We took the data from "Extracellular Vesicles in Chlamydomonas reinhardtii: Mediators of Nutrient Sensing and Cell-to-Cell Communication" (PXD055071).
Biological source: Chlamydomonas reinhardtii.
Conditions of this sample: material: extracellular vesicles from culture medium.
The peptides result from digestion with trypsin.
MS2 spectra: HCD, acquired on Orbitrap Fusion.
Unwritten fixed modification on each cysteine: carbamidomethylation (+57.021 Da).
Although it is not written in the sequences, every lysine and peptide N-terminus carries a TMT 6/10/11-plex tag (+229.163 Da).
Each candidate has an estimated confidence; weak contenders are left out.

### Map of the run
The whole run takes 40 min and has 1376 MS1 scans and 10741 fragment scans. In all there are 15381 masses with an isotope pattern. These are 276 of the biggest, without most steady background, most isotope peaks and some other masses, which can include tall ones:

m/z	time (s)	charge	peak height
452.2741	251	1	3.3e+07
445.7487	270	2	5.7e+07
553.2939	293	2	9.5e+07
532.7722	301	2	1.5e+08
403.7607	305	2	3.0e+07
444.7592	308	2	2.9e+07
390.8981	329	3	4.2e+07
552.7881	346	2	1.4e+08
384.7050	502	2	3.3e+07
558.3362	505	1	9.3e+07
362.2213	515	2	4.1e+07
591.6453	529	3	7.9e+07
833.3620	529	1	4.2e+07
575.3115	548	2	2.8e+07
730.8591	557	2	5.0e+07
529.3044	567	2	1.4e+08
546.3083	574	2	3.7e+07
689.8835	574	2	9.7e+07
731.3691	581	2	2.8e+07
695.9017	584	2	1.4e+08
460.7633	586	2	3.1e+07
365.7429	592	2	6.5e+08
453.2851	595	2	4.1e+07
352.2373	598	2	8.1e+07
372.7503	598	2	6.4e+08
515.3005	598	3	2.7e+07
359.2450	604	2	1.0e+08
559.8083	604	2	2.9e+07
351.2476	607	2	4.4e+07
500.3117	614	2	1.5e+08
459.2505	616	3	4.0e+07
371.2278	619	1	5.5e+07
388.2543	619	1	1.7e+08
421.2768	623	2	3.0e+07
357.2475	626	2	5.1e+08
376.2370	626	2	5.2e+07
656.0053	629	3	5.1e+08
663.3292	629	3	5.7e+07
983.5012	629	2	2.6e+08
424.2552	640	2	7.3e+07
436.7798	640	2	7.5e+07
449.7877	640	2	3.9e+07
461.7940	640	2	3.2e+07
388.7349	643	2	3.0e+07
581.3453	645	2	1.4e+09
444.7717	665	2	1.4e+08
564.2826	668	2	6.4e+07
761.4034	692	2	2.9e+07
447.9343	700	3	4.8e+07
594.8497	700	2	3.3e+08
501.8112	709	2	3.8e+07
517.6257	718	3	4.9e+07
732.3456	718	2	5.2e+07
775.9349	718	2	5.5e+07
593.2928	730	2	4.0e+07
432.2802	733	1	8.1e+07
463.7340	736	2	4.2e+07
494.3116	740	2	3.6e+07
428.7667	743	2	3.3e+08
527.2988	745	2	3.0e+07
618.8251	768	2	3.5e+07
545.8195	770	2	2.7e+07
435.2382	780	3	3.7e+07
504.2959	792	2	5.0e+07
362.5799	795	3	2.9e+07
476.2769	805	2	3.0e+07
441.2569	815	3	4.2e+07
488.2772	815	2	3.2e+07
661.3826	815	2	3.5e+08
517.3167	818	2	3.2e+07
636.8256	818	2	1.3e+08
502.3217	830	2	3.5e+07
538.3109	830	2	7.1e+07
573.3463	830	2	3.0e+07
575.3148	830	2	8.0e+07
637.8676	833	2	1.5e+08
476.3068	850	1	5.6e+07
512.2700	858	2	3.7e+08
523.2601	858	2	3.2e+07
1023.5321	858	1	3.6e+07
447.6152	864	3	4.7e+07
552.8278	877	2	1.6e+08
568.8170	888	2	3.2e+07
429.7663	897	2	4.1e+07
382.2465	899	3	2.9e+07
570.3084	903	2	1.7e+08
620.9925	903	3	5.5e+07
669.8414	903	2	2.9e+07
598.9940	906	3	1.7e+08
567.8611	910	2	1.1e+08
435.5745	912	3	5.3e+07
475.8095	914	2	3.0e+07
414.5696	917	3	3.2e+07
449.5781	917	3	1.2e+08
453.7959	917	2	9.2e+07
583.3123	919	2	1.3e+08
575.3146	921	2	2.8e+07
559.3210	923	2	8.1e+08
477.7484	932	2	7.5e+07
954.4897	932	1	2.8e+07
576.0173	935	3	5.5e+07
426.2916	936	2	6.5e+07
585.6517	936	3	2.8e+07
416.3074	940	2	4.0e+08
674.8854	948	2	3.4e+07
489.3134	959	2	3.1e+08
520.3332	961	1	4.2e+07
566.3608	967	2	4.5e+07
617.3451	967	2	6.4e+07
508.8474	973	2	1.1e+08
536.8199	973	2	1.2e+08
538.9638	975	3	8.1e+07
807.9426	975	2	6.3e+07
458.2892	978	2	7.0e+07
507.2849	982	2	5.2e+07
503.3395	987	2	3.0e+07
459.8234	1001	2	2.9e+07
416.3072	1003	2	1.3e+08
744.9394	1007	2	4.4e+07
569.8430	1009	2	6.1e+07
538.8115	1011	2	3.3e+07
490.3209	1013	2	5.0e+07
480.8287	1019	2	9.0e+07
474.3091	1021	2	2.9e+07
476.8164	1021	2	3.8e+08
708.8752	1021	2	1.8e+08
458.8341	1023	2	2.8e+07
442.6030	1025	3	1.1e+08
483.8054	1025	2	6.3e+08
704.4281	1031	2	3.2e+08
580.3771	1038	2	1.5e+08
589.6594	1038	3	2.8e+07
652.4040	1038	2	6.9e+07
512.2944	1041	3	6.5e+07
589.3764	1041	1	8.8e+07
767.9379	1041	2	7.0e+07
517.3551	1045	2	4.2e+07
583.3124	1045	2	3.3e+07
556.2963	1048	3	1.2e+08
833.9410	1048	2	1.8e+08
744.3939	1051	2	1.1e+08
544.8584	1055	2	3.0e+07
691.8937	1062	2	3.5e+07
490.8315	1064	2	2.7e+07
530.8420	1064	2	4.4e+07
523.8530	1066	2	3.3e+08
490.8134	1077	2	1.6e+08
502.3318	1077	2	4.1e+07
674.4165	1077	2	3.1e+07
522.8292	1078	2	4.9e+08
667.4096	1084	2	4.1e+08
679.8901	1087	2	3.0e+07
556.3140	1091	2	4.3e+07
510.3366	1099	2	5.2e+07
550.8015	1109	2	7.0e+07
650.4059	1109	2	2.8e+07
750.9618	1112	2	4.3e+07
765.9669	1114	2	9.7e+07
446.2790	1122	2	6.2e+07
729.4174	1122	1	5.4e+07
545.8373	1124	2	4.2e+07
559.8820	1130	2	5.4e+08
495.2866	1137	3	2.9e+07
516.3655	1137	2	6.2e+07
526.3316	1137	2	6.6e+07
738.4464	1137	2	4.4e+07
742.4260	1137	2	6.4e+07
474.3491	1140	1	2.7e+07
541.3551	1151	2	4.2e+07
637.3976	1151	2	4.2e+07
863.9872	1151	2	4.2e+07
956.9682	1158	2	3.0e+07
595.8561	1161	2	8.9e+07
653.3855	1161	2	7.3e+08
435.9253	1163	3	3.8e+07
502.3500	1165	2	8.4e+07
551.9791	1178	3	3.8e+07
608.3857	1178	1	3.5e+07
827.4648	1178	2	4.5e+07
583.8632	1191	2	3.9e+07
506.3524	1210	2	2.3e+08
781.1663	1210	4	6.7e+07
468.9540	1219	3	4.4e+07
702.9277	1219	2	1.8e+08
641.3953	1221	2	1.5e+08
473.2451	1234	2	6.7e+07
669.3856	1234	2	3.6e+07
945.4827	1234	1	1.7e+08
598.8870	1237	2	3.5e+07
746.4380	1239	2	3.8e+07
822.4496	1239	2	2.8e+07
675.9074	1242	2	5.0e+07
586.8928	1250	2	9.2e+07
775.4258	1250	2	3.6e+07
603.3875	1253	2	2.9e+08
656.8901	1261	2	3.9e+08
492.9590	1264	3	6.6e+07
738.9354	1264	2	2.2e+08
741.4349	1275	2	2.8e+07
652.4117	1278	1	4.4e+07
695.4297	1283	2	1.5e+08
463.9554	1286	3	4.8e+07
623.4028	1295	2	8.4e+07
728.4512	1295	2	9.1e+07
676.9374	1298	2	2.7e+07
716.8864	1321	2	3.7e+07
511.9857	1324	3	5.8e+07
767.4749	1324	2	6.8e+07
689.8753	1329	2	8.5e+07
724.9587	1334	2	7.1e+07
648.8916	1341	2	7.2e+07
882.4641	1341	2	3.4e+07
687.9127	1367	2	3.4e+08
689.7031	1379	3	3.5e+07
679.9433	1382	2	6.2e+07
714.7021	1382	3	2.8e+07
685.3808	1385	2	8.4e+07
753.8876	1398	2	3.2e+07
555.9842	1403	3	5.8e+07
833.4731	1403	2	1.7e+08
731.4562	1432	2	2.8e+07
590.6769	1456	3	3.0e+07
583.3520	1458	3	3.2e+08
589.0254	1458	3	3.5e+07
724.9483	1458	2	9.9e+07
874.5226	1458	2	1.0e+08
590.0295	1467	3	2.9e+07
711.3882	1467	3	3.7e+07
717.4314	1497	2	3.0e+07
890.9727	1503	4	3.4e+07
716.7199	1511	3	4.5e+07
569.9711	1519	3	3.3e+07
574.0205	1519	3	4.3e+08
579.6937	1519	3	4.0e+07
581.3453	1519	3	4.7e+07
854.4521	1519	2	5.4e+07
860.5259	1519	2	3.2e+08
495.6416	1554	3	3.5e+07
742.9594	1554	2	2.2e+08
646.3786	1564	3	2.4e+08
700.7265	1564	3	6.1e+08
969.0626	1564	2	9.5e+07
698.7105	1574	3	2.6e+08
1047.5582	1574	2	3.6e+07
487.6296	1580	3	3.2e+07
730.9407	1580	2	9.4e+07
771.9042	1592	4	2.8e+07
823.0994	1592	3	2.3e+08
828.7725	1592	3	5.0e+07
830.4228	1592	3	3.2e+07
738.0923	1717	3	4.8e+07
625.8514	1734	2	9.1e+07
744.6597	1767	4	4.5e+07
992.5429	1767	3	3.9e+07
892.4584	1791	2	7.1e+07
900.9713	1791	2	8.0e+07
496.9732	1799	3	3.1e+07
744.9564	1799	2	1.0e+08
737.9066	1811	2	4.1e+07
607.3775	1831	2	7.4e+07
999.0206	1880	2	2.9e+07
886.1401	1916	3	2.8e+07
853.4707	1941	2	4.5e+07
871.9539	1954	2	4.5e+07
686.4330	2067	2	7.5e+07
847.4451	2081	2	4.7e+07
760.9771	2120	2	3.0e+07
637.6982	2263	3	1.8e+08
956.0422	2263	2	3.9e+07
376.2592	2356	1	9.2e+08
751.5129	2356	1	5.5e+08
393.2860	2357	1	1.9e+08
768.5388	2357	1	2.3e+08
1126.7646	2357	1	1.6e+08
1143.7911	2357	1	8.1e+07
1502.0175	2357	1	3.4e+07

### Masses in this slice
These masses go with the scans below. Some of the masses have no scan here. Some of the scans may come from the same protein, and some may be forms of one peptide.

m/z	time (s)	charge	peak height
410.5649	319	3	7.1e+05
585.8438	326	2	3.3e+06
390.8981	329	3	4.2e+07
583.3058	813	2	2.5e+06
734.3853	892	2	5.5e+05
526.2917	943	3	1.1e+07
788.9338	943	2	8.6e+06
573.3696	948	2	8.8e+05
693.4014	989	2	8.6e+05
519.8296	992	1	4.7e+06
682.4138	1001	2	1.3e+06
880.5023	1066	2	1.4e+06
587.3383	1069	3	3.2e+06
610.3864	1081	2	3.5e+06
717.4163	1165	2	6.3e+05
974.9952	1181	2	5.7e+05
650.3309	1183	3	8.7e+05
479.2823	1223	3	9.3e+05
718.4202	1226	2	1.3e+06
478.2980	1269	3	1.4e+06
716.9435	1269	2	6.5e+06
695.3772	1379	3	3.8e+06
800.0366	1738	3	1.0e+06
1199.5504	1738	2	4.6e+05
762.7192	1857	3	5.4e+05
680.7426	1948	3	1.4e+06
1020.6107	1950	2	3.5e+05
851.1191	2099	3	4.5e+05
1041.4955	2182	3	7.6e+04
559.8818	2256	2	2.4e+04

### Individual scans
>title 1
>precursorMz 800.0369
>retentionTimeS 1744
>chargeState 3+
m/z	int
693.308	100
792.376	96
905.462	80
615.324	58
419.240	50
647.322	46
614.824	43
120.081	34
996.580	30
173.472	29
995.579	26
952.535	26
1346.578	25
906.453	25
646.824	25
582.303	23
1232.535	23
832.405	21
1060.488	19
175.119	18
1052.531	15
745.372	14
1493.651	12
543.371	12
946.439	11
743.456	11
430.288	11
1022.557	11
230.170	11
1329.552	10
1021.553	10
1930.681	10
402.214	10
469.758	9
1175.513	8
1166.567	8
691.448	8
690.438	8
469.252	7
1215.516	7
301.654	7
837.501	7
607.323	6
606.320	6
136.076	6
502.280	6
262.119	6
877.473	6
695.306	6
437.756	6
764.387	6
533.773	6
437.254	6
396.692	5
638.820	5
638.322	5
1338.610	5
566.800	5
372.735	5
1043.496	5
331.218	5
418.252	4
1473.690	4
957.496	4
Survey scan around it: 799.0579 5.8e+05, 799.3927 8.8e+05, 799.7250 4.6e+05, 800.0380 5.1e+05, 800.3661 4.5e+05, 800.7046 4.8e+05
Proposed peptide: STCDVLFNGDNNSYYPFR (99%)
Protein: Pherophorin domain-containing protein (CHLRE_04g221450v5, A0A2K3DUA6)
What each peak is:
imm F	120.081
imm Y	136.076
y1	175.119
whole tag	230.170
int. FN	262.119
y3-NH3	402.214
b2	418.252
y3	419.240
y4	582.303
b4	693.308
y5	745.372
a5	764.387
b5	792.376
y6	832.405
a6	877.473
b6	905.462
y7	946.439
b7	1052.531
y8	1060.488
b8	1166.567
y9	1175.513
y10-NH3	1215.516
y10	1232.535
y11-NH3	1329.552
b10	1338.610
y11	1346.578
y12	1493.651

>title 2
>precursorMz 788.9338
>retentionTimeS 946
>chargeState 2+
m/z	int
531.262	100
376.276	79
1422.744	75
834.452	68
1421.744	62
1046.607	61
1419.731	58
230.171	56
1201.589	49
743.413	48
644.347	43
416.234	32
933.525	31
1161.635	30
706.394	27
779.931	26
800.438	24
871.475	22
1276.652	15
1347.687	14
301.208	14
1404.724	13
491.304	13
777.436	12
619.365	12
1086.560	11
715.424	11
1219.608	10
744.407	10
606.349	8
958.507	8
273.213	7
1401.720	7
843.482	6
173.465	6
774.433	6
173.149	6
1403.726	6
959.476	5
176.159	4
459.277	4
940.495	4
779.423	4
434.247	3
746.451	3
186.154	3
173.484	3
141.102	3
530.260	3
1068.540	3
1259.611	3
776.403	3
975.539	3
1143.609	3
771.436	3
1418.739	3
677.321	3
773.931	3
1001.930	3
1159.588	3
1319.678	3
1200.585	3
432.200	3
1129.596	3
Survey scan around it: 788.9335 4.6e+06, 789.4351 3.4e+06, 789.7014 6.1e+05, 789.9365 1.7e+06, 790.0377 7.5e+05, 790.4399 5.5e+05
Proposed peptide: ADDLVGASQDK (99%)
Protein: Thioredoxin H-type (TRXH, P80028)
What each peak is:
whole tag	230.171
a1	273.213
b1	301.208
y1	376.276
b2	416.234
y2	491.304
b3	531.262
y3	619.365
b4	644.347
y4	706.394
a5	715.424
b5	743.413
y5	777.436
prec-H2O²⁺	779.931
b6	800.438
y6	834.452
a7	843.482
b7	871.475
y7	933.525
b8-H2O	940.495
b8	958.507
y8	1046.607
b9	1086.560
y9	1161.635
b10	1201.589
y10	1276.652

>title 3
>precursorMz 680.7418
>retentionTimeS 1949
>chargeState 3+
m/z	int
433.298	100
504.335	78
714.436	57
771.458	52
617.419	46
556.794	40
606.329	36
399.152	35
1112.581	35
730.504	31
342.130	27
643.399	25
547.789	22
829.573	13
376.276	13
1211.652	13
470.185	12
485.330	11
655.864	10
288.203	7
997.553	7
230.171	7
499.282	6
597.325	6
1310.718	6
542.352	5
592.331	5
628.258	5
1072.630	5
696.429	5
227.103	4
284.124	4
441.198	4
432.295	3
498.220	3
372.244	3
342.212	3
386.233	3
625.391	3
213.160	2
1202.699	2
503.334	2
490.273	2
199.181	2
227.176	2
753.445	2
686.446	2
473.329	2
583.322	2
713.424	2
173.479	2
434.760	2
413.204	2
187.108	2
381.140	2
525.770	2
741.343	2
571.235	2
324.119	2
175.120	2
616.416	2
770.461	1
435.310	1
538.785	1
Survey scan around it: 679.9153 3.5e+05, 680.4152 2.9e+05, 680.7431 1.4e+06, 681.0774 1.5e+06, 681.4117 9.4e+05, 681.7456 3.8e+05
Proposed peptide: AAIGTAGPEDVVLLAGK (99%)
Protein: Mur ligase central domain-containing protein (CHLRE_12g519900v5, A0A2K3D404)
What each peak is:
int. LL-CO	199.181
int. VL	213.160
int. PE	227.103
int. LL	227.176
whole tag	230.171
int. GPE	284.124
int. PED-H2O	324.119
int. PED	342.130
b2	372.244
y1	376.276
int. GPED	399.152
y2	433.298
int. PEDV	441.198
b3	485.330
y3	504.335
b4	542.352
y4	617.419
b5-H2O	625.391
b5	643.399
a6	686.446
b6-H2O	696.429
b6	714.436
y5	730.504
b7-H2O	753.445
b7	771.458
y6	829.573
b9	997.553
b10	1112.581
b11	1211.652
b12	1310.718

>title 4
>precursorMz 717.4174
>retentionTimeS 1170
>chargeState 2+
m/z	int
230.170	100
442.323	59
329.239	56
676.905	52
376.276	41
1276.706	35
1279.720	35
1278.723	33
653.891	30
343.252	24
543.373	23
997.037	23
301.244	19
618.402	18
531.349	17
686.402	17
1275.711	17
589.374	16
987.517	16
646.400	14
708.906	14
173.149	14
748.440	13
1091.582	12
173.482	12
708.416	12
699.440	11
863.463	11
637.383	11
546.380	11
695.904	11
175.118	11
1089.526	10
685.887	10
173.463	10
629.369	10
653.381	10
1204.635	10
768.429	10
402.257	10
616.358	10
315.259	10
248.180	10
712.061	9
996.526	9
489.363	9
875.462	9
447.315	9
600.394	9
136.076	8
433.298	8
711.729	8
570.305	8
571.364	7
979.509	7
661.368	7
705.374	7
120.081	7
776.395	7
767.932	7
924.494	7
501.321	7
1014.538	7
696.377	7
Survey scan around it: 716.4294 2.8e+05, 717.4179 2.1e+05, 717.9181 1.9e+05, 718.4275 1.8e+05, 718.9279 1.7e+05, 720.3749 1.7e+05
Proposed peptide: LLDDTAEAK (60%)
Protein: Uncharacterized protein (CHLRE_13g589700v5, A0A2K3D108), if the peptide is right
What each peak is:
whole tag	230.170
a1	315.259
b1	343.252
y1	376.276
y2	447.315
a3	543.373
b3	571.364
b4	686.402
prec-H2O²⁺	708.416
prec-NH3²⁺	708.906
y5	748.440
y6	863.463
b7	987.517
y8	1091.582

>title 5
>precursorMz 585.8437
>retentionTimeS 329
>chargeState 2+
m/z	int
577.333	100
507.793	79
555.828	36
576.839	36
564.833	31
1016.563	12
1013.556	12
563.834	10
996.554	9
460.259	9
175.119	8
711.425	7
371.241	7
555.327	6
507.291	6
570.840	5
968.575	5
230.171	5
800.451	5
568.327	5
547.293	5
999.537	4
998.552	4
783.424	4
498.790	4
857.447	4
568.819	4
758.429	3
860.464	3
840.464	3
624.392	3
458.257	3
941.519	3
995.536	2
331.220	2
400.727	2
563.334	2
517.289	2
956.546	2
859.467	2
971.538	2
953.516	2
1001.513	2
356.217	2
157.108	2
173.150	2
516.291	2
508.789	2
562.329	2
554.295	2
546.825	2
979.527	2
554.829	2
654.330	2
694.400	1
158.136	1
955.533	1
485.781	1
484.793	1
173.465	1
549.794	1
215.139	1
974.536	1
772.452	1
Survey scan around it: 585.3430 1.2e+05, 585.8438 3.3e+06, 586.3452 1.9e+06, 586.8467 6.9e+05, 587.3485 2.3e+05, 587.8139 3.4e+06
Proposed peptide: TESPRPVR (90%)
Protein: Pherophorin domain-containing protein (CHLRE_04g221450v5, A0A2K3DUA6)
What each peak is:
y1-H2O	157.108
y1	175.119
whole tag	230.171
b1	331.220
y6²⁺	356.217
y3	371.241
b5²⁺	400.727
b2	460.259
b7²⁺	498.790
b3	547.293
prec-H2O²⁺	576.839
prec-NH3²⁺	577.333
y5	624.392
y6-NH3	694.400
y6	711.425
a5	772.452
b5-NH3	783.424
b5	800.451
y7	840.464
a7	968.575
b7-NH3	979.527
b7	996.554

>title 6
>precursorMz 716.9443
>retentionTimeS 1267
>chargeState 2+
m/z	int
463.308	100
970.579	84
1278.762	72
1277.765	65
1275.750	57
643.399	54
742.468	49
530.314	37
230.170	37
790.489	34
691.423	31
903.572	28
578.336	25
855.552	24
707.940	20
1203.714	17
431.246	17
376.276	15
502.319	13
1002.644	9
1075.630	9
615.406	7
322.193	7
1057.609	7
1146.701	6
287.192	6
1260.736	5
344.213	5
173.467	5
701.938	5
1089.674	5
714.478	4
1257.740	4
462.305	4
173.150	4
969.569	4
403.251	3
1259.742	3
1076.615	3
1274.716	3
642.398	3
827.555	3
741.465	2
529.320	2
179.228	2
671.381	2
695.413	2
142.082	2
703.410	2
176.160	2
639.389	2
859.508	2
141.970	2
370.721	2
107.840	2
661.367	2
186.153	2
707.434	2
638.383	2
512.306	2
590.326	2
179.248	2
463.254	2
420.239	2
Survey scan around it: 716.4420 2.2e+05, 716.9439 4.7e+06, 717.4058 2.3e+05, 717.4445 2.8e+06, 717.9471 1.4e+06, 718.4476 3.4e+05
Proposed peptide: GGSVIVIDSK (99%)
Protein: Thioredoxin H-type (TRXH, P80028)
What each peak is:
whole tag	230.170
b1	287.192
b2	344.213
y1	376.276
a3	403.251
b3	431.246
y2	463.308
a4	502.319
b4-H2O	512.306
b4	530.314
y3	578.336
a5	615.406
b5	643.399
y4	691.423
prec-H2O²⁺	707.940
a6	714.478
b6	742.468
y5	790.489
a7	827.555
b7	855.552
y6	903.572
b8	970.579
y7	1002.644
b9	1057.609
y8	1089.674
y9	1146.701

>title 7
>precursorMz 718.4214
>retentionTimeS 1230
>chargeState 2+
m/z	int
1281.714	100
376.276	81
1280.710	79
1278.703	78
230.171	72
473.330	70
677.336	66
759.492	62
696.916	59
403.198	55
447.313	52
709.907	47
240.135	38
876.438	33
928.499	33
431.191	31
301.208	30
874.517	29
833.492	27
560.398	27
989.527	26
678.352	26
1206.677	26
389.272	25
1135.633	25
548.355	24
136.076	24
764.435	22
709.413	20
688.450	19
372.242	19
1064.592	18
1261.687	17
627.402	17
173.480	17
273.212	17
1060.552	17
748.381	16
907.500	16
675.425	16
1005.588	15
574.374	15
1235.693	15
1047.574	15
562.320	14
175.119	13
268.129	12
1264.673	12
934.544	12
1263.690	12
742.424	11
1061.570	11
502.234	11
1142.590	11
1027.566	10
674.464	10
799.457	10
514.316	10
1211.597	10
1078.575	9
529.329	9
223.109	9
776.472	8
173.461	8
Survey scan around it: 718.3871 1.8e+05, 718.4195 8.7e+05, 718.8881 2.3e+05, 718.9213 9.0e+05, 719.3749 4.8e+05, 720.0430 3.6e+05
Proposed peptide: AAW(kyn)DAQLAK (90%)
Protein: Thioredoxin H-type (TRXH, P80028)
What each peak is:
whole tag	230.171
a1	273.212
b1	301.208
b2	372.242
y1	376.276
y2	447.313
y3	560.398
b3	562.320
b4	677.336
y4	688.450
prec-H2O²⁺	709.413
prec-NH3²⁺	709.907
b5	748.381
y5	759.492
y6	874.517
b6	876.438
b7	989.527
y7-NH3	1047.574
b8	1060.552
y7	1064.592
y8	1135.633

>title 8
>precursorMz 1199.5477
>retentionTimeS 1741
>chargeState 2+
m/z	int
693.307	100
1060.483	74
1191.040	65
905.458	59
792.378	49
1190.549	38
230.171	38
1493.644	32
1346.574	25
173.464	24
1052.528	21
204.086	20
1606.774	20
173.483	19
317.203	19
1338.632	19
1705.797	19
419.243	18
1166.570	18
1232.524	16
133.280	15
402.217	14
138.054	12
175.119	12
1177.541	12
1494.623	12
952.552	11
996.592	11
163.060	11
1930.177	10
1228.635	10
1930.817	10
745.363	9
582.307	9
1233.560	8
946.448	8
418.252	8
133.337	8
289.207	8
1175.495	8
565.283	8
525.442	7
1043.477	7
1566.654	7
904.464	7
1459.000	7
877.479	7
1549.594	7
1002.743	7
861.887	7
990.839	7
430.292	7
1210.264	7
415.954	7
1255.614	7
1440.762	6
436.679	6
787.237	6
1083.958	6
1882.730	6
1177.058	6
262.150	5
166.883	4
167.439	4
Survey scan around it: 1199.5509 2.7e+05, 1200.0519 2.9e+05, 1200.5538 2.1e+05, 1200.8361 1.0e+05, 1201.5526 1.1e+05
The same neutral mass as scan 1, in a different charge state and at about the same time. Shared peaks include that scan's y3, y4, y5, y7, y8, y10, y11 and y12.
Proposed peptide: STCDVLFNGDNNSYYPFR (99%)
Protein: Pherophorin domain-containing protein (CHLRE_04g221450v5, A0A2K3DUA6)
What each peak is:
y1	175.119
whole tag	230.171
a1	289.207
b1	317.203
y3-NH3	402.217
b2	418.252
y3	419.243
y4-NH3	565.283
y4	582.307
b4	693.307
y5	745.363
b5	792.378
b6	905.458
y7	946.448
b7	1052.528
y8	1060.483
b8	1166.570
prec-H2O²⁺	1190.549
prec-NH3²⁺	1191.040
y10	1232.524
b10	1338.632
y11	1346.574
y12	1493.644
y14	1705.797

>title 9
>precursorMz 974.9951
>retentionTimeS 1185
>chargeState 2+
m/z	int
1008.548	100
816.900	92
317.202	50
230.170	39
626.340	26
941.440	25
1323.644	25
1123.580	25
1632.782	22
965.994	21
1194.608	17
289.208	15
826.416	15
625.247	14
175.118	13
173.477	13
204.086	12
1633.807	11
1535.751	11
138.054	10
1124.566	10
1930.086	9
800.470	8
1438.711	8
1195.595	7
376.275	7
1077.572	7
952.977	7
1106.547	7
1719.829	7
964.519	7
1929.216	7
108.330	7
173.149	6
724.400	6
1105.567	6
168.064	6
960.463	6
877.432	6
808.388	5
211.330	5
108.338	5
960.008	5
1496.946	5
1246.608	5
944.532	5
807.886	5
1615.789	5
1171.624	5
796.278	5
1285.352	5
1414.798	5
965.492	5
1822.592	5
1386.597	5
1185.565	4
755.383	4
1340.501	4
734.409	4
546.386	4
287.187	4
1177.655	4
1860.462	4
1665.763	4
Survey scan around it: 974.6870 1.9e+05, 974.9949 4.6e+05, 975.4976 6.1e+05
Proposed peptide: SPPDEAN(deam)GNLTLATYR (99%)
Protein: Bardet-biedl syndrome 7 protein (CHLRE_01g043750v5, A0A2K3E7K9)
What each peak is:
y1	175.118
whole tag	230.170
a1	289.208
b1	317.202
int. PPDEAN(deam)	625.247
b4	626.340
y6	724.400
b5	755.383
y15-H2O²⁺	807.886
b6-H2O	808.388
y15²⁺	816.900
b6	826.416
b7	941.440
prec-H2O²⁺	965.994
y9	1008.548
y10-H2O	1105.567
y10-NH3	1106.547
y10	1123.580
y11	1194.608
y12	1323.644
y14	1535.751
y15-NH3	1615.789
y15	1632.782

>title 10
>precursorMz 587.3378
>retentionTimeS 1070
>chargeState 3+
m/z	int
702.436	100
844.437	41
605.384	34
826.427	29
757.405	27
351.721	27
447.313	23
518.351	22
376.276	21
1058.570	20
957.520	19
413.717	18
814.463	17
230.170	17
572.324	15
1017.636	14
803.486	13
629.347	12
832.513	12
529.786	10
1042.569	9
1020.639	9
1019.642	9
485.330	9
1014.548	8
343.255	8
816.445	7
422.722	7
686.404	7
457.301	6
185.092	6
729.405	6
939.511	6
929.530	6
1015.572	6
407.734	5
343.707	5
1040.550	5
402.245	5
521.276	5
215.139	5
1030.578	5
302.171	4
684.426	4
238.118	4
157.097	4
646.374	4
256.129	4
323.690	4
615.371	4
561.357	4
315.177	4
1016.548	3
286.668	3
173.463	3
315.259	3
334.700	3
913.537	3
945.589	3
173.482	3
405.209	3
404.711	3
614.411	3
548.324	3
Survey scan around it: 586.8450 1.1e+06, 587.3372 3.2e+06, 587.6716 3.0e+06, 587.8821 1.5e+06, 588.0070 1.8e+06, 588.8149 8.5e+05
Proposed peptide: LNDGQSLTPSAAK (99%)
Protein: Uncharacterized protein (CHLRE_12g532850v5, A0A2K3D4Y6)
What each peak is:
int. PS-CO	157.097
int. PS	185.092
int. LT	215.139
whole tag	230.170
int. PSA-H2O	238.118
int. PSA	256.129
int. SLT	302.171
a1	315.259
b1	343.255
y5²⁺	351.721
y1	376.276
y6²⁺	402.245
y2	447.313
b2	457.301
y3	518.351
b3	572.324
y4	605.384
b4	629.347
y5-H2O	684.426
y5	702.436
a5	729.405
b5	757.405
y6	803.486
a6	816.445
b6-H2O	826.427
b6	844.437
a7	929.530
b7-H2O	939.511
b7	957.520
a8	1030.578
b8-H2O	1040.550
b8	1058.570

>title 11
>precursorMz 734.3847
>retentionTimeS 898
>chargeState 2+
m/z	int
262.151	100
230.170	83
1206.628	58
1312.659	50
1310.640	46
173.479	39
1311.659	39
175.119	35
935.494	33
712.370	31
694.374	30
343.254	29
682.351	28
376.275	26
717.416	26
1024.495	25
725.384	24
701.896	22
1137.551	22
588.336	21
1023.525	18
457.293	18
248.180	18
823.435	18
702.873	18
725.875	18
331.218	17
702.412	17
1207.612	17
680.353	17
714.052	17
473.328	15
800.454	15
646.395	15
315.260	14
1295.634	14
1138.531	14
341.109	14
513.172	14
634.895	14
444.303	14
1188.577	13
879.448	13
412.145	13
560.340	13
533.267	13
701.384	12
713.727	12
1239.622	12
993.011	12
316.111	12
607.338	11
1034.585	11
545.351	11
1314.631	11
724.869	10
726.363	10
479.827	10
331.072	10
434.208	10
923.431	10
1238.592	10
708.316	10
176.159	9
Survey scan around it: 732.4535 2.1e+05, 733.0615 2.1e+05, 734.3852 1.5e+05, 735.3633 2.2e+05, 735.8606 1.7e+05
Proposed peptide: TLTTAW(diox)VGDSR (90%)
Protein: PPM-type phosphatase domain-containing protein (CHLRE_01g030200v5, A8HQG8)
What each peak is:
y1	175.119
whole tag	230.170
y2	262.151
b1	331.218
y4	434.208
b2	444.303
y5	533.267
b3	545.351
b4	646.395
prec-H2O²⁺	725.384
prec-NH3²⁺	725.875
y8	923.431
b6	935.494
b7	1034.585
y10	1137.551
b9	1206.628

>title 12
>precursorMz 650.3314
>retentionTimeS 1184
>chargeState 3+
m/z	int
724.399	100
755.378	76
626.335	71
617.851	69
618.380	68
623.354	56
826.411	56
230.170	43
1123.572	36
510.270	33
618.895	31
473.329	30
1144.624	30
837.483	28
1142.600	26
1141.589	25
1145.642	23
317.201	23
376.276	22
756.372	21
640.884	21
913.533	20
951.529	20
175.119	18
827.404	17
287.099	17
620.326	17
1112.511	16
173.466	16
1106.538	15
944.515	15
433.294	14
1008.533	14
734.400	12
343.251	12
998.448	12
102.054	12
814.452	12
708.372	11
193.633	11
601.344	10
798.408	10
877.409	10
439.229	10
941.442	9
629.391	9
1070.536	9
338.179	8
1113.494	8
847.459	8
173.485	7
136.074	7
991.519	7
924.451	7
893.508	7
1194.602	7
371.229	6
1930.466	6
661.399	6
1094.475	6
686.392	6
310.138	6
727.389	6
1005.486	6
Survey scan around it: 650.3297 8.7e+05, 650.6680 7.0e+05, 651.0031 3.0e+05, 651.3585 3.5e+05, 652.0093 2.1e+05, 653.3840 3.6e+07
Same neutral mass as scan 9, in a different charge state and at about the same time. Shared peaks include that scan's b5, b6, b7, y1, y6, y9, y10 and y11.
Proposed peptide: SPPDEAN(deam)GNLTLATYR (99%)
Protein: Bardet-biedl syndrome 7 protein (CHLRE_01g043750v5, A0A2K3E7K9)
What each peak is:
imm E	102.054
imm Y	136.074
y1	175.119
whole tag	230.170
int. N(deam)GN	287.099
int. PPD	310.138
b1	317.201
y2	338.179
y3	439.229
y4	510.270
y5	623.354
b4	626.335
y6	724.399
b5	755.378
b6	826.411
y7	837.483
b7	941.442
y8	951.529
y9-NH3	991.519
b8	998.448
y9	1008.533
b9-H2O	1094.475
y10-NH3	1106.538
b9	1112.511
y10	1123.572
y11	1194.602

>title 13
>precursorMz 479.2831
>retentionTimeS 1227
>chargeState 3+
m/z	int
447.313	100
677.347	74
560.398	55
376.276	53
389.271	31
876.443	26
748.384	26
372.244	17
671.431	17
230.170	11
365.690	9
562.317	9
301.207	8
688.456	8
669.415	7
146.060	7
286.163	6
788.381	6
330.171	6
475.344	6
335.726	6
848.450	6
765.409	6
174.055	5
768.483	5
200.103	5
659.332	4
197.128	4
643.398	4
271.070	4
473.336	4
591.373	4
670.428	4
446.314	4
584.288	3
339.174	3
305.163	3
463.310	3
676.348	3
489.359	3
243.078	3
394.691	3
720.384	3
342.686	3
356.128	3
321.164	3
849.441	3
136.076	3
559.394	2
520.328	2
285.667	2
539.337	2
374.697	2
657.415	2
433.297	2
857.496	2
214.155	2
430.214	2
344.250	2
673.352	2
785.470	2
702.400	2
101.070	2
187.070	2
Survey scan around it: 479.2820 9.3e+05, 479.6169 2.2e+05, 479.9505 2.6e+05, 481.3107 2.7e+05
Same neutral mass as scan 7, in a different charge state and at about the same time. The peaks in common include scan 7's b3, b4, b5, b6, y1, y2, y3 and y4.
Proposed peptide: AAW(kyn)DAQLAK (90%)
Protein: Thioredoxin H-type (TRXH, P80028)
What each peak is:
imm Q	101.070
int. DA	187.070
int. AQ	200.103
whole tag	230.170
b1	301.207
a2	344.250
b2	372.244
y1	376.276
y2	447.313
y3	560.398
b3	562.317
b4-H2O	659.332
y4-NH3	671.431
b4	677.347
y4	688.456
a5	720.384
b5	748.384
a6	848.450
y6-NH3	857.496
b6	876.443

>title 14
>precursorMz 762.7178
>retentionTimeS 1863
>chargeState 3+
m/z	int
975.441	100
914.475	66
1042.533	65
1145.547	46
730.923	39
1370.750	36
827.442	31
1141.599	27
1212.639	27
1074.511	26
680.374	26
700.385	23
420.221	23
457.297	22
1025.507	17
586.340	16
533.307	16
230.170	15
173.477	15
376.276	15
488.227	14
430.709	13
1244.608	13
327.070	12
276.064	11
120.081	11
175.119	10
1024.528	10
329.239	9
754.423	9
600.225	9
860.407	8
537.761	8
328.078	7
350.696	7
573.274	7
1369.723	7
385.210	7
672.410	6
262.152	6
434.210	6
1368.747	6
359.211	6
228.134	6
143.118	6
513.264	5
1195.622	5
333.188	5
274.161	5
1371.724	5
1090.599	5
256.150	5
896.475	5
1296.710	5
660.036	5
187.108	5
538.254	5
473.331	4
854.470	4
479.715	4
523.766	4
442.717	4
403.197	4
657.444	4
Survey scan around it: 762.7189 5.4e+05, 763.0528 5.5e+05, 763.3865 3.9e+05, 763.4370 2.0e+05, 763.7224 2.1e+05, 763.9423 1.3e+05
Proposed peptide: VQENCDVAVQSFFISASR (99%)
Protein: Uncharacterized protein (CHLRE_12g532850v5, A0A2K3D4Y6)
What each peak is:
imm F	120.081
y1	175.119
int. VQ	228.134
whole tag	230.170
y2	262.152
int. CD	276.064
b1	329.239
y3	333.188
int. DVAV	385.210
y4-NH3	403.197
y4	420.221
b2	457.297
y5	533.307
b3	586.340
y6	680.374
b4	700.385
y7	827.442
b5	860.407
y8	914.475
b6	975.441
y9-H2O	1024.528
y9-NH3	1025.507
y9	1042.533
b7	1074.511
y10	1141.599
b8	1145.547
y11-NH3	1195.622
y11	1212.639
b9	1244.608

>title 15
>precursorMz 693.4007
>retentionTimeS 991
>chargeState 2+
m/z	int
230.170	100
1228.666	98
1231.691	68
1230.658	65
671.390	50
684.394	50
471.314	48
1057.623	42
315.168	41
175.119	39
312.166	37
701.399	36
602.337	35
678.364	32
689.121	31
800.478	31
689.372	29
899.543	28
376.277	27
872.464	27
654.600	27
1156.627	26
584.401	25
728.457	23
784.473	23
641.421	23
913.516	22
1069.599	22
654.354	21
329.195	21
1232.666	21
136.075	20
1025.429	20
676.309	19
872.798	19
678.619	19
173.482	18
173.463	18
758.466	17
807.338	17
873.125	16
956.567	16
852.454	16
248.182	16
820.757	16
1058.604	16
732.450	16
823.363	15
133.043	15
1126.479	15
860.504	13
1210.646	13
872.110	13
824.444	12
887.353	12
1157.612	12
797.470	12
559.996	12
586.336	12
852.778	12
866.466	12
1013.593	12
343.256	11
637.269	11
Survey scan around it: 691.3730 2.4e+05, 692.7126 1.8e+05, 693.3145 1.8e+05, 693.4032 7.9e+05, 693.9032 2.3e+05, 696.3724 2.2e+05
Proposed peptide: SGVEVVVGTPGR (99%)
Protein: RNA helicase (CHLRE_12g539100v5, A0A2K3D5D3)
What each peak is:
y1	175.119
whole tag	230.170
y3-NH3	312.166
y3	329.195
y6	586.336
b4	602.337
prec-H2O²⁺	684.394
b5	701.399
y8	784.473
b6	800.478
b7	899.543
y9	913.516
b8	956.567
b9	1057.623
y11	1069.599

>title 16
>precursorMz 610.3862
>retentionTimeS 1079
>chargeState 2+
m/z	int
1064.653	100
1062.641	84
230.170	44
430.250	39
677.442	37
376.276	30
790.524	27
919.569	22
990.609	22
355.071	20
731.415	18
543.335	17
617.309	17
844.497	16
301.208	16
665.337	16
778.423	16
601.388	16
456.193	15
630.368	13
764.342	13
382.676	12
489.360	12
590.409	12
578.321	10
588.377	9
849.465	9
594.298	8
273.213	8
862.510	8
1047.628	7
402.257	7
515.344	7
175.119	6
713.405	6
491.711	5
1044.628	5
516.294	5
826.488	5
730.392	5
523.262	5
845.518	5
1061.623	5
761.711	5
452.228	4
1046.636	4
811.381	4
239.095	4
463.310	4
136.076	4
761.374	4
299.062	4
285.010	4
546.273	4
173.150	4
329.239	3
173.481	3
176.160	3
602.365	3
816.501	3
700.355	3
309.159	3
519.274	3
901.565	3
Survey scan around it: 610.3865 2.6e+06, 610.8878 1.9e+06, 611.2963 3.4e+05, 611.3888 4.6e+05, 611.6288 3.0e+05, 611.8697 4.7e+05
Proposed peptide: AEISTLK (99%)
Protein: Bardet-biedl syndrome 7 protein (CHLRE_01g043750v5, A0A2K3E7K9)
What each peak is:
whole tag	230.170
a1	273.213
b1	301.208
y1	376.276
a2	402.257
b2	430.250
y2	489.360
a3	515.344
b3	543.335
y3	590.409
prec-H2O²⁺	601.388
b4	630.368
y4	677.442
b5-H2O	713.405
b5	731.415
y5	790.524
a6	816.501
b6-H2O	826.488
b6	844.497
y6-H2O	901.565
y6	919.569

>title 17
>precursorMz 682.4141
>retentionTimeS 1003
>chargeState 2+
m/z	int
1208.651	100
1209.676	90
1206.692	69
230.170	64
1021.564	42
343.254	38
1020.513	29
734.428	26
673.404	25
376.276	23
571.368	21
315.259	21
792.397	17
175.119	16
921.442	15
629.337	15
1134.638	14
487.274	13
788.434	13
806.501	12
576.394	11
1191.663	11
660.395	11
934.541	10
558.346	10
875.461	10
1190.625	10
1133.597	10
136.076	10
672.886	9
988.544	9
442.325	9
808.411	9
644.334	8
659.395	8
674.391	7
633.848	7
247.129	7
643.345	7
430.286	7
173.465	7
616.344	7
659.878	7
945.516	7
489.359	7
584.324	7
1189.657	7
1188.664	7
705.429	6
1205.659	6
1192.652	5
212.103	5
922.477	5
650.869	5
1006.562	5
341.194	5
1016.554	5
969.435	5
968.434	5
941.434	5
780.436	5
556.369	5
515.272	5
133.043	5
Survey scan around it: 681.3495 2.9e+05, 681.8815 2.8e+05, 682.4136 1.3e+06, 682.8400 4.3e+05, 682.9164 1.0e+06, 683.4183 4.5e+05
Proposed peptide: LSQTESLK (99%)
Protein: Tektin (CHLREDRAFT_24358, A8J8F6)
What each peak is:
whole tag	230.170
a1	315.259
b1	343.254
y1	376.276
b2	430.286
y2	489.359
b3	558.346
y3	576.394
b4	659.395
prec-H2O²⁺	673.404
y4	705.429
b5	788.434
b6	875.461
y6	934.541
b7	988.544
y7	1021.564

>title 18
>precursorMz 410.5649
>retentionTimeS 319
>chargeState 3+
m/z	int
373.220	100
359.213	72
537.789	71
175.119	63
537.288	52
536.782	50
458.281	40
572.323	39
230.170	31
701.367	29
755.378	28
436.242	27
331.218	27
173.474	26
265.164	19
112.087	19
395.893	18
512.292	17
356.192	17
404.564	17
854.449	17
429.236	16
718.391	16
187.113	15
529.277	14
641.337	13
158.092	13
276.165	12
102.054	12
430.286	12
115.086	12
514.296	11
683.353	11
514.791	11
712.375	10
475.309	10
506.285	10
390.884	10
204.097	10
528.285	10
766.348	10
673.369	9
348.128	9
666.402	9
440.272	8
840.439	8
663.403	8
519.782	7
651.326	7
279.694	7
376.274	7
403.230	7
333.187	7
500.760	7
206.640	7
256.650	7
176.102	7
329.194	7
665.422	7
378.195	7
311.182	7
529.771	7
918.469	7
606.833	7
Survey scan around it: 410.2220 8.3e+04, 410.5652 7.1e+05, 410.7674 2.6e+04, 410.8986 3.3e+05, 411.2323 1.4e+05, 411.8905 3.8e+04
Proposed peptide: EVNERPTR (99%)
Protein: Phospholipid-transporting ATPase (CHLRE_12g536050v5, A0A2K3D566)
What each peak is:
imm E	102.054
imm R-NH3	112.087
y1-NH3	158.092
y1	175.119
y3²⁺	187.113
whole tag	230.170
y4-NH3²⁺	256.650
y4²⁺	265.164
y2	276.165
a1	331.218
y3-NH3	356.192
b1	359.213
y3	373.220
y6-NH3²⁺	378.195
prec-H2O³⁺	404.564
b5²⁺	429.236
a2	430.286
y7²⁺	436.242
b2-H2O	440.272
b2	458.281
y4-NH3	512.292
b7²⁺	528.285
b3	572.323
y5-NH3	641.337
a4	673.369
b4-H2O	683.353
b4	701.367
y6-NH3	755.378
b5-NH3	840.439
y7-NH3	854.449

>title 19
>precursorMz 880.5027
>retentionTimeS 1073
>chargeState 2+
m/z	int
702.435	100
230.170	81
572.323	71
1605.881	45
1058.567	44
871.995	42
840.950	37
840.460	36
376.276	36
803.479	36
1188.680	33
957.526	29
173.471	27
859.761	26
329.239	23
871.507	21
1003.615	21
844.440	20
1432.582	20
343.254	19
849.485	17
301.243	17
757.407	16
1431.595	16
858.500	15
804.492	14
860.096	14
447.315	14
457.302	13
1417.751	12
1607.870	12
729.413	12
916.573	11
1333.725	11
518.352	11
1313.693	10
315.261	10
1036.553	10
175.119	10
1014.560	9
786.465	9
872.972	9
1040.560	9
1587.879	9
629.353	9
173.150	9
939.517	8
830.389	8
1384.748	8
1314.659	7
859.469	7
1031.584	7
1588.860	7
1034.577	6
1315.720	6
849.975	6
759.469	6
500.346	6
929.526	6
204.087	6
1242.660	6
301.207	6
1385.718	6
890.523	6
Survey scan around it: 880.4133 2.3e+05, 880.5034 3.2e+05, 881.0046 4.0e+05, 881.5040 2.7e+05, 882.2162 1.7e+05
The same neutral mass as scan 10, in a different charge state and at about the same time. Recurring here: that scan's b6, b7, b8, y1, y2, y3, y5 and y6.
Proposed peptide: LNDGQSLTPSAAK (99%)
Protein: Uncharacterized protein (CHLRE_12g532850v5, A0A2K3D4Y6)
What each peak is:
whole tag	230.170
a1	315.261
b1	343.254
y1	376.276
y2	447.315
b2	457.302
y3	518.352
b3	572.323
b4	629.353
y5	702.435
a5	729.413
b5	757.407
y6-NH3	786.465
y6	803.479
b6	844.440
prec-H2O²⁺	871.507
prec-NH3²⁺	871.995
y7	916.573
a7	929.526
b7-H2O	939.517
b7	957.526
y8	1003.615
b8-H2O	1040.560
b8	1058.567
y10	1188.680
b10	1242.660
b11	1313.693
b12	1384.748
y12	1417.751

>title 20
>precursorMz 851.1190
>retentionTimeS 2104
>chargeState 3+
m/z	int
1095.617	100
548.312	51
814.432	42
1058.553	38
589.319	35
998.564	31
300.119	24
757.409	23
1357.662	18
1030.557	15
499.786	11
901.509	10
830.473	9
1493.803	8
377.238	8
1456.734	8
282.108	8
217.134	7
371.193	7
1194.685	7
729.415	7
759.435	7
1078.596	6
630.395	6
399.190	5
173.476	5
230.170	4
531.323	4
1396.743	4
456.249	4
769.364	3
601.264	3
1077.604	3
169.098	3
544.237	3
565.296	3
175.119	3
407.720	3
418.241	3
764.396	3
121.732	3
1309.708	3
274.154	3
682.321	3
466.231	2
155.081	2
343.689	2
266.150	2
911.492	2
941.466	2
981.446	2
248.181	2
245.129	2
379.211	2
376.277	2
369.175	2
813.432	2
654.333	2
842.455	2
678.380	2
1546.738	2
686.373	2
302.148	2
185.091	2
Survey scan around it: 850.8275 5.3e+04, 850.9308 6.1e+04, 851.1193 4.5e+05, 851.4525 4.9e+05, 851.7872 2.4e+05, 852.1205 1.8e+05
Proposed peptide: FPDPAGPFPSDVPPAAEVIGSVR (99%)
Protein: Pherophorin domain-containing protein (CHLRE_04g221450v5, A0A2K3DUA6)
What each peak is:
int. GP	155.081
int. PA	169.098
y1	175.119
int. PS	185.091
int. PF-CO	217.134
whole tag	230.170
int. PF	245.129
int. PPA	266.150
int. PSD-H2O	282.108
int. PSD	300.119
int. GPF	302.148
int. PAAE	369.175
int. AAEV	371.193
b1	377.238
int. PSDV	399.190
y4	418.241
int. PPAAE	466.231
y10²⁺	499.786
y5	531.323
int. PFPSD	544.237
y11²⁺	548.312
int. PPAAEV	565.296
b3	589.319
y6	630.395
b4	686.373
a5	729.415
b5	757.409
y7	759.435
b6	814.432
y8	830.473
y9	901.509
b7	911.492
y10	998.564
a8	1030.557
b8	1058.553
y11-H2O	1077.604
y11-NH3	1078.596
y11	1095.617
y12	1194.685
y13	1309.708
b11	1357.662
y14	1396.743
b12	1456.734
y15	1493.803

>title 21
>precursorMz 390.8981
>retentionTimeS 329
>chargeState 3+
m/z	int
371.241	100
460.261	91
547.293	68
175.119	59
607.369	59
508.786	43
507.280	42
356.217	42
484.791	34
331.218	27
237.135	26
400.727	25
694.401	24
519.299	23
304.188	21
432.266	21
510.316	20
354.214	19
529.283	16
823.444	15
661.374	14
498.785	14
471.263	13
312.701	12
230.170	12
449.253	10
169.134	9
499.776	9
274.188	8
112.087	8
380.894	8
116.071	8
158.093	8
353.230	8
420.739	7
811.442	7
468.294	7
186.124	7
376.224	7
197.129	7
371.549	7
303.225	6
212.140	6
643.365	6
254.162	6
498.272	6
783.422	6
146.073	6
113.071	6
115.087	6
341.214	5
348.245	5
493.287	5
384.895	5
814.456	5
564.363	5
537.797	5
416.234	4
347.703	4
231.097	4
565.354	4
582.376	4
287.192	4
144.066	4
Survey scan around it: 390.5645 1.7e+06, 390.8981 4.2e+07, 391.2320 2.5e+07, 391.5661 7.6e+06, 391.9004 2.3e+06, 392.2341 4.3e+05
Same neutral mass as scan 5, at another charge and at about the same time. The peaks in common include that scan's b1, b2, b3, b5²⁺, b7²⁺, y1, y3 and y6²⁺.
Proposed peptide: TESPRPVR (99%)
Protein: Pherophorin domain-containing protein (CHLRE_04g221450v5, A0A2K3DUA6)
What each peak is:
imm R-NH3	112.087
y1-NH3	158.093
int. PV-CO	169.134
y1	175.119
y3²⁺	186.124
int. PV	197.129
whole tag	230.170
int. PR	254.162
y2	274.188
a1	303.225
y5-NH3²⁺	304.188
y5²⁺	312.701
b1	331.218
y6-NH3²⁺	347.703
y3-H2O	353.230
y3-NH3	354.214
y6²⁺	356.217
y3	371.241
prec-H2O³⁺	384.895
b5²⁺	400.727
y7²⁺	420.739
a2	432.266
b6²⁺	449.253
b2	460.261
b7²⁺	498.785
y4-NH3	510.316
a3	519.299
b3-H2O	529.283
b3	547.293
y5-NH3	607.369
y6-NH3	694.401
b5-NH3	783.422
y7-NH3	823.444

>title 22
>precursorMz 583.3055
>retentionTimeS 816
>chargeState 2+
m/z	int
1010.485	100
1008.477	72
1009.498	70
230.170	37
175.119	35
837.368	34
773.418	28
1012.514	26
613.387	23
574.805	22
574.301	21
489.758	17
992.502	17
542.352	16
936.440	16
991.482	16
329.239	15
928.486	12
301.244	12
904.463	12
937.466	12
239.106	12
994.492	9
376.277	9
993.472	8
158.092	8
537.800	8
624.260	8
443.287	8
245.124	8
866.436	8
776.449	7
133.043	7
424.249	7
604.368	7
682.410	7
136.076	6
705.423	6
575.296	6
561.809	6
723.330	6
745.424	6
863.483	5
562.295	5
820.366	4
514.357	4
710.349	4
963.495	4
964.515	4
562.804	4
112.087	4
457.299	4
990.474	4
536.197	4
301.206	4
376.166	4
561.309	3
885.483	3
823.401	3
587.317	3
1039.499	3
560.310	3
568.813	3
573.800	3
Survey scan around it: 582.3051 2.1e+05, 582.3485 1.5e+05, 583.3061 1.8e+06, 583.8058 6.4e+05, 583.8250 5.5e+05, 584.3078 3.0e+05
Proposed peptide: VNVACMSR (99%)
Protein: PPM-type phosphatase domain-containing protein (CHLRE_01g030200v5, A8HQG8)
What each peak is:
imm R-NH3	112.087
imm C(cam)	133.043
y1-NH3	158.092
y1	175.119
whole tag	230.170
y2-NH3	245.124
a1	301.244
b1	329.239
y3-NH3	376.166
b2	443.287
a3	514.357
y4-NH3	536.197
b3	542.352
prec-H2O²⁺	574.301
prec-H2O²⁺ isotope	574.805
b4	613.387
y5	624.260
y6	723.330
a5	745.424
b5	773.418
y7	837.368
b6	904.463
a7	963.495
b7	991.482
Another precursor seems to contribute: AGVFTASER, 2+, precursor 583.82. Ions: b3 457.299, b4 604.368, y6 710.349, b6 776.449, b7 863.483, y8 866.436

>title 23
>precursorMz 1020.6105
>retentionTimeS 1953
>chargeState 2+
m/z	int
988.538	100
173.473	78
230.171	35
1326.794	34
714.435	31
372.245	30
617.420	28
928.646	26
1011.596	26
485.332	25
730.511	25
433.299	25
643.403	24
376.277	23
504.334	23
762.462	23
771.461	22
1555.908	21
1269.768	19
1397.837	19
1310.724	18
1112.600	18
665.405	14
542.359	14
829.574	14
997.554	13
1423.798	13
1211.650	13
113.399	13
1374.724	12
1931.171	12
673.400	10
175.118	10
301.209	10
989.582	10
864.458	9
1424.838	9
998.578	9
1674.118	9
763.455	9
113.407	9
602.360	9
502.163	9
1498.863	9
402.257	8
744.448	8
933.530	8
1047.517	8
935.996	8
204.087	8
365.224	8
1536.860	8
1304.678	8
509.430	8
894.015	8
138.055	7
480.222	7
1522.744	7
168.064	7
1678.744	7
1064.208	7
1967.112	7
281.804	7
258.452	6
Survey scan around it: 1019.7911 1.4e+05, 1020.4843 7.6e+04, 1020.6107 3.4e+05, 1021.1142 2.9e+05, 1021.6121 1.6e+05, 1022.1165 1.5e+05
Same neutral mass as scan 3, in a different charge state and at about the same time. Shared peaks include scan 3's b11, b12, y1, y2, y3, y4, y5 and y6.
Proposed peptide: AAIGTAGPEDVVLLAGK (99%)
Protein: Mur ligase central domain-containing protein (CHLRE_12g519900v5, A0A2K3D404)
What each peak is:
whole tag	230.171
b1	301.209
b2	372.245
y1	376.277
y2	433.299
b3	485.332
y3	504.334
b4	542.359
y4	617.420
b5	643.403
b6	714.435
y5	730.511
b7	771.461
y6	829.574
y7	928.646
b9	997.554
prec-H2O²⁺	1011.596
b10	1112.600
b11	1211.650
y10	1269.768
b12	1310.724
y11	1326.794
y12	1397.837
b13	1423.798
y13	1498.863
b14	1536.860
y14	1555.908

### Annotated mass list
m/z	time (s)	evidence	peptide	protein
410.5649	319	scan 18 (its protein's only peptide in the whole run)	EVNERPTR	Phospholipid-transporting ATPase (A0A2K3D566) (rests on one peptide)
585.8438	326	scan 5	TESPRPVR	Pherophorin domain-containing protein (A0A2K3DUA6)
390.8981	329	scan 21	TESPRPVR	Pherophorin domain-containing protein (A0A2K3DUA6)
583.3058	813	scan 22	VNVACMSR	PPM-type phosphatase domain-containing protein (A8HQG8)
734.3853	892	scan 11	TLTTAW(diox)VGDSR	PPM-type phosphatase domain-containing protein (A8HQG8)
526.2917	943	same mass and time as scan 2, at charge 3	ADDLVGASQDK	TRXH
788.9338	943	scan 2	ADDLVGASQDK	TRXH
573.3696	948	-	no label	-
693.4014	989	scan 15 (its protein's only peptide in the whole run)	SGVEVVVGTPGR	RNA helicase (A0A2K3D5D3) (rests on one peptide)
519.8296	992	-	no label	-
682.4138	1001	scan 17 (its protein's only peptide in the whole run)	LSQTESLK	CHLREDRAFT_24358 (rests on one peptide)
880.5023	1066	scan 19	LNDGQSLTPSAAK	Uncharacterized protein (A0A2K3D4Y6)
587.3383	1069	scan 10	LNDGQSLTPSAAK	Uncharacterized protein (A0A2K3D4Y6)
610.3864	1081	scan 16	AEISTLK	Bardet-biedl syndrome 7 protein (A0A2K3E7K9)
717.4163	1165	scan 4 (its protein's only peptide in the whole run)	LLDDTAEAK (uncertain)	Uncharacterized protein (A0A2K3D108), if the peptide is right (rests on one peptide)
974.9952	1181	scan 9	SPPDEAN(deam)GNLTLATYR	Bardet-biedl syndrome 7 protein (A0A2K3E7K9)
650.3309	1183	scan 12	SPPDEAN(deam)GNLTLATYR	Bardet-biedl syndrome 7 protein (A0A2K3E7K9)
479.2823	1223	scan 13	AAW(kyn)DAQLAK	TRXH
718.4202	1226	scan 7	AAW(kyn)DAQLAK	TRXH
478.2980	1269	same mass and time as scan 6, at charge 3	GGSVIVIDSK	TRXH
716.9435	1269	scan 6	GGSVIVIDSK	TRXH
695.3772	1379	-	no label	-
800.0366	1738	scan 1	STCDVLFNGDNNSYYPFR	Pherophorin domain-containing protein (A0A2K3DUA6)
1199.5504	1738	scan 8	STCDVLFNGDNNSYYPFR	Pherophorin domain-containing protein (A0A2K3DUA6)
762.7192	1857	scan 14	VQENCDVAVQSFFISASR	Uncharacterized protein (A0A2K3D4Y6)
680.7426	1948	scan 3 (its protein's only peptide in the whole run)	AAIGTAGPEDVVLLAGK	Mur ligase central domain-containing protein (A0A2K3D404) (rests on one peptide)
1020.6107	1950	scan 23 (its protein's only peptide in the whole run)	AAIGTAGPEDVVLLAGK	Mur ligase central domain-containing protein (A0A2K3D404) (rests on one peptide)
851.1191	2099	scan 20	FPDPAGPFPSDVPPAAEVIGSVR	Pherophorin domain-containing protein (A0A2K3DUA6)
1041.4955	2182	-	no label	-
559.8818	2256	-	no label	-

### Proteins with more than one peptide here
- Scans 1, 5, 8, 20 and 21: 3 peptides of Pherophorin domain-containing protein (CHLRE_04g221450v5, A0A2K3DUA6). These scans cover residues 105-127, 265-282 and 651-658 of its 756 residues.
- Scans 2, 6, 7 and 13: 3 peptides of Thioredoxin H-type (TRXH, P80028). These scans cover residues 2-20 and 92-102 of its 113 residues.
- Scans 9, 12 and 16: 2 peptides of Bardet-biedl syndrome 7 protein (CHLRE_01g043750v5, A0A2K3E7K9). These scans cover residues 378-384 and 461-476 of its 750 residues.
- Scans 10, 14 and 19: 2 peptides of Uncharacterized protein (CHLRE_12g532850v5, A0A2K3D4Y6). These scans cover residues 46-58 and 102-119 of its 677 residues.
- Scans 11 and 22: 2 peptides of PPM-type phosphatase domain-containing protein (CHLRE_01g030200v5, A8HQG8). These scans cover residues 145-152 and 254-264 of its 424 residues.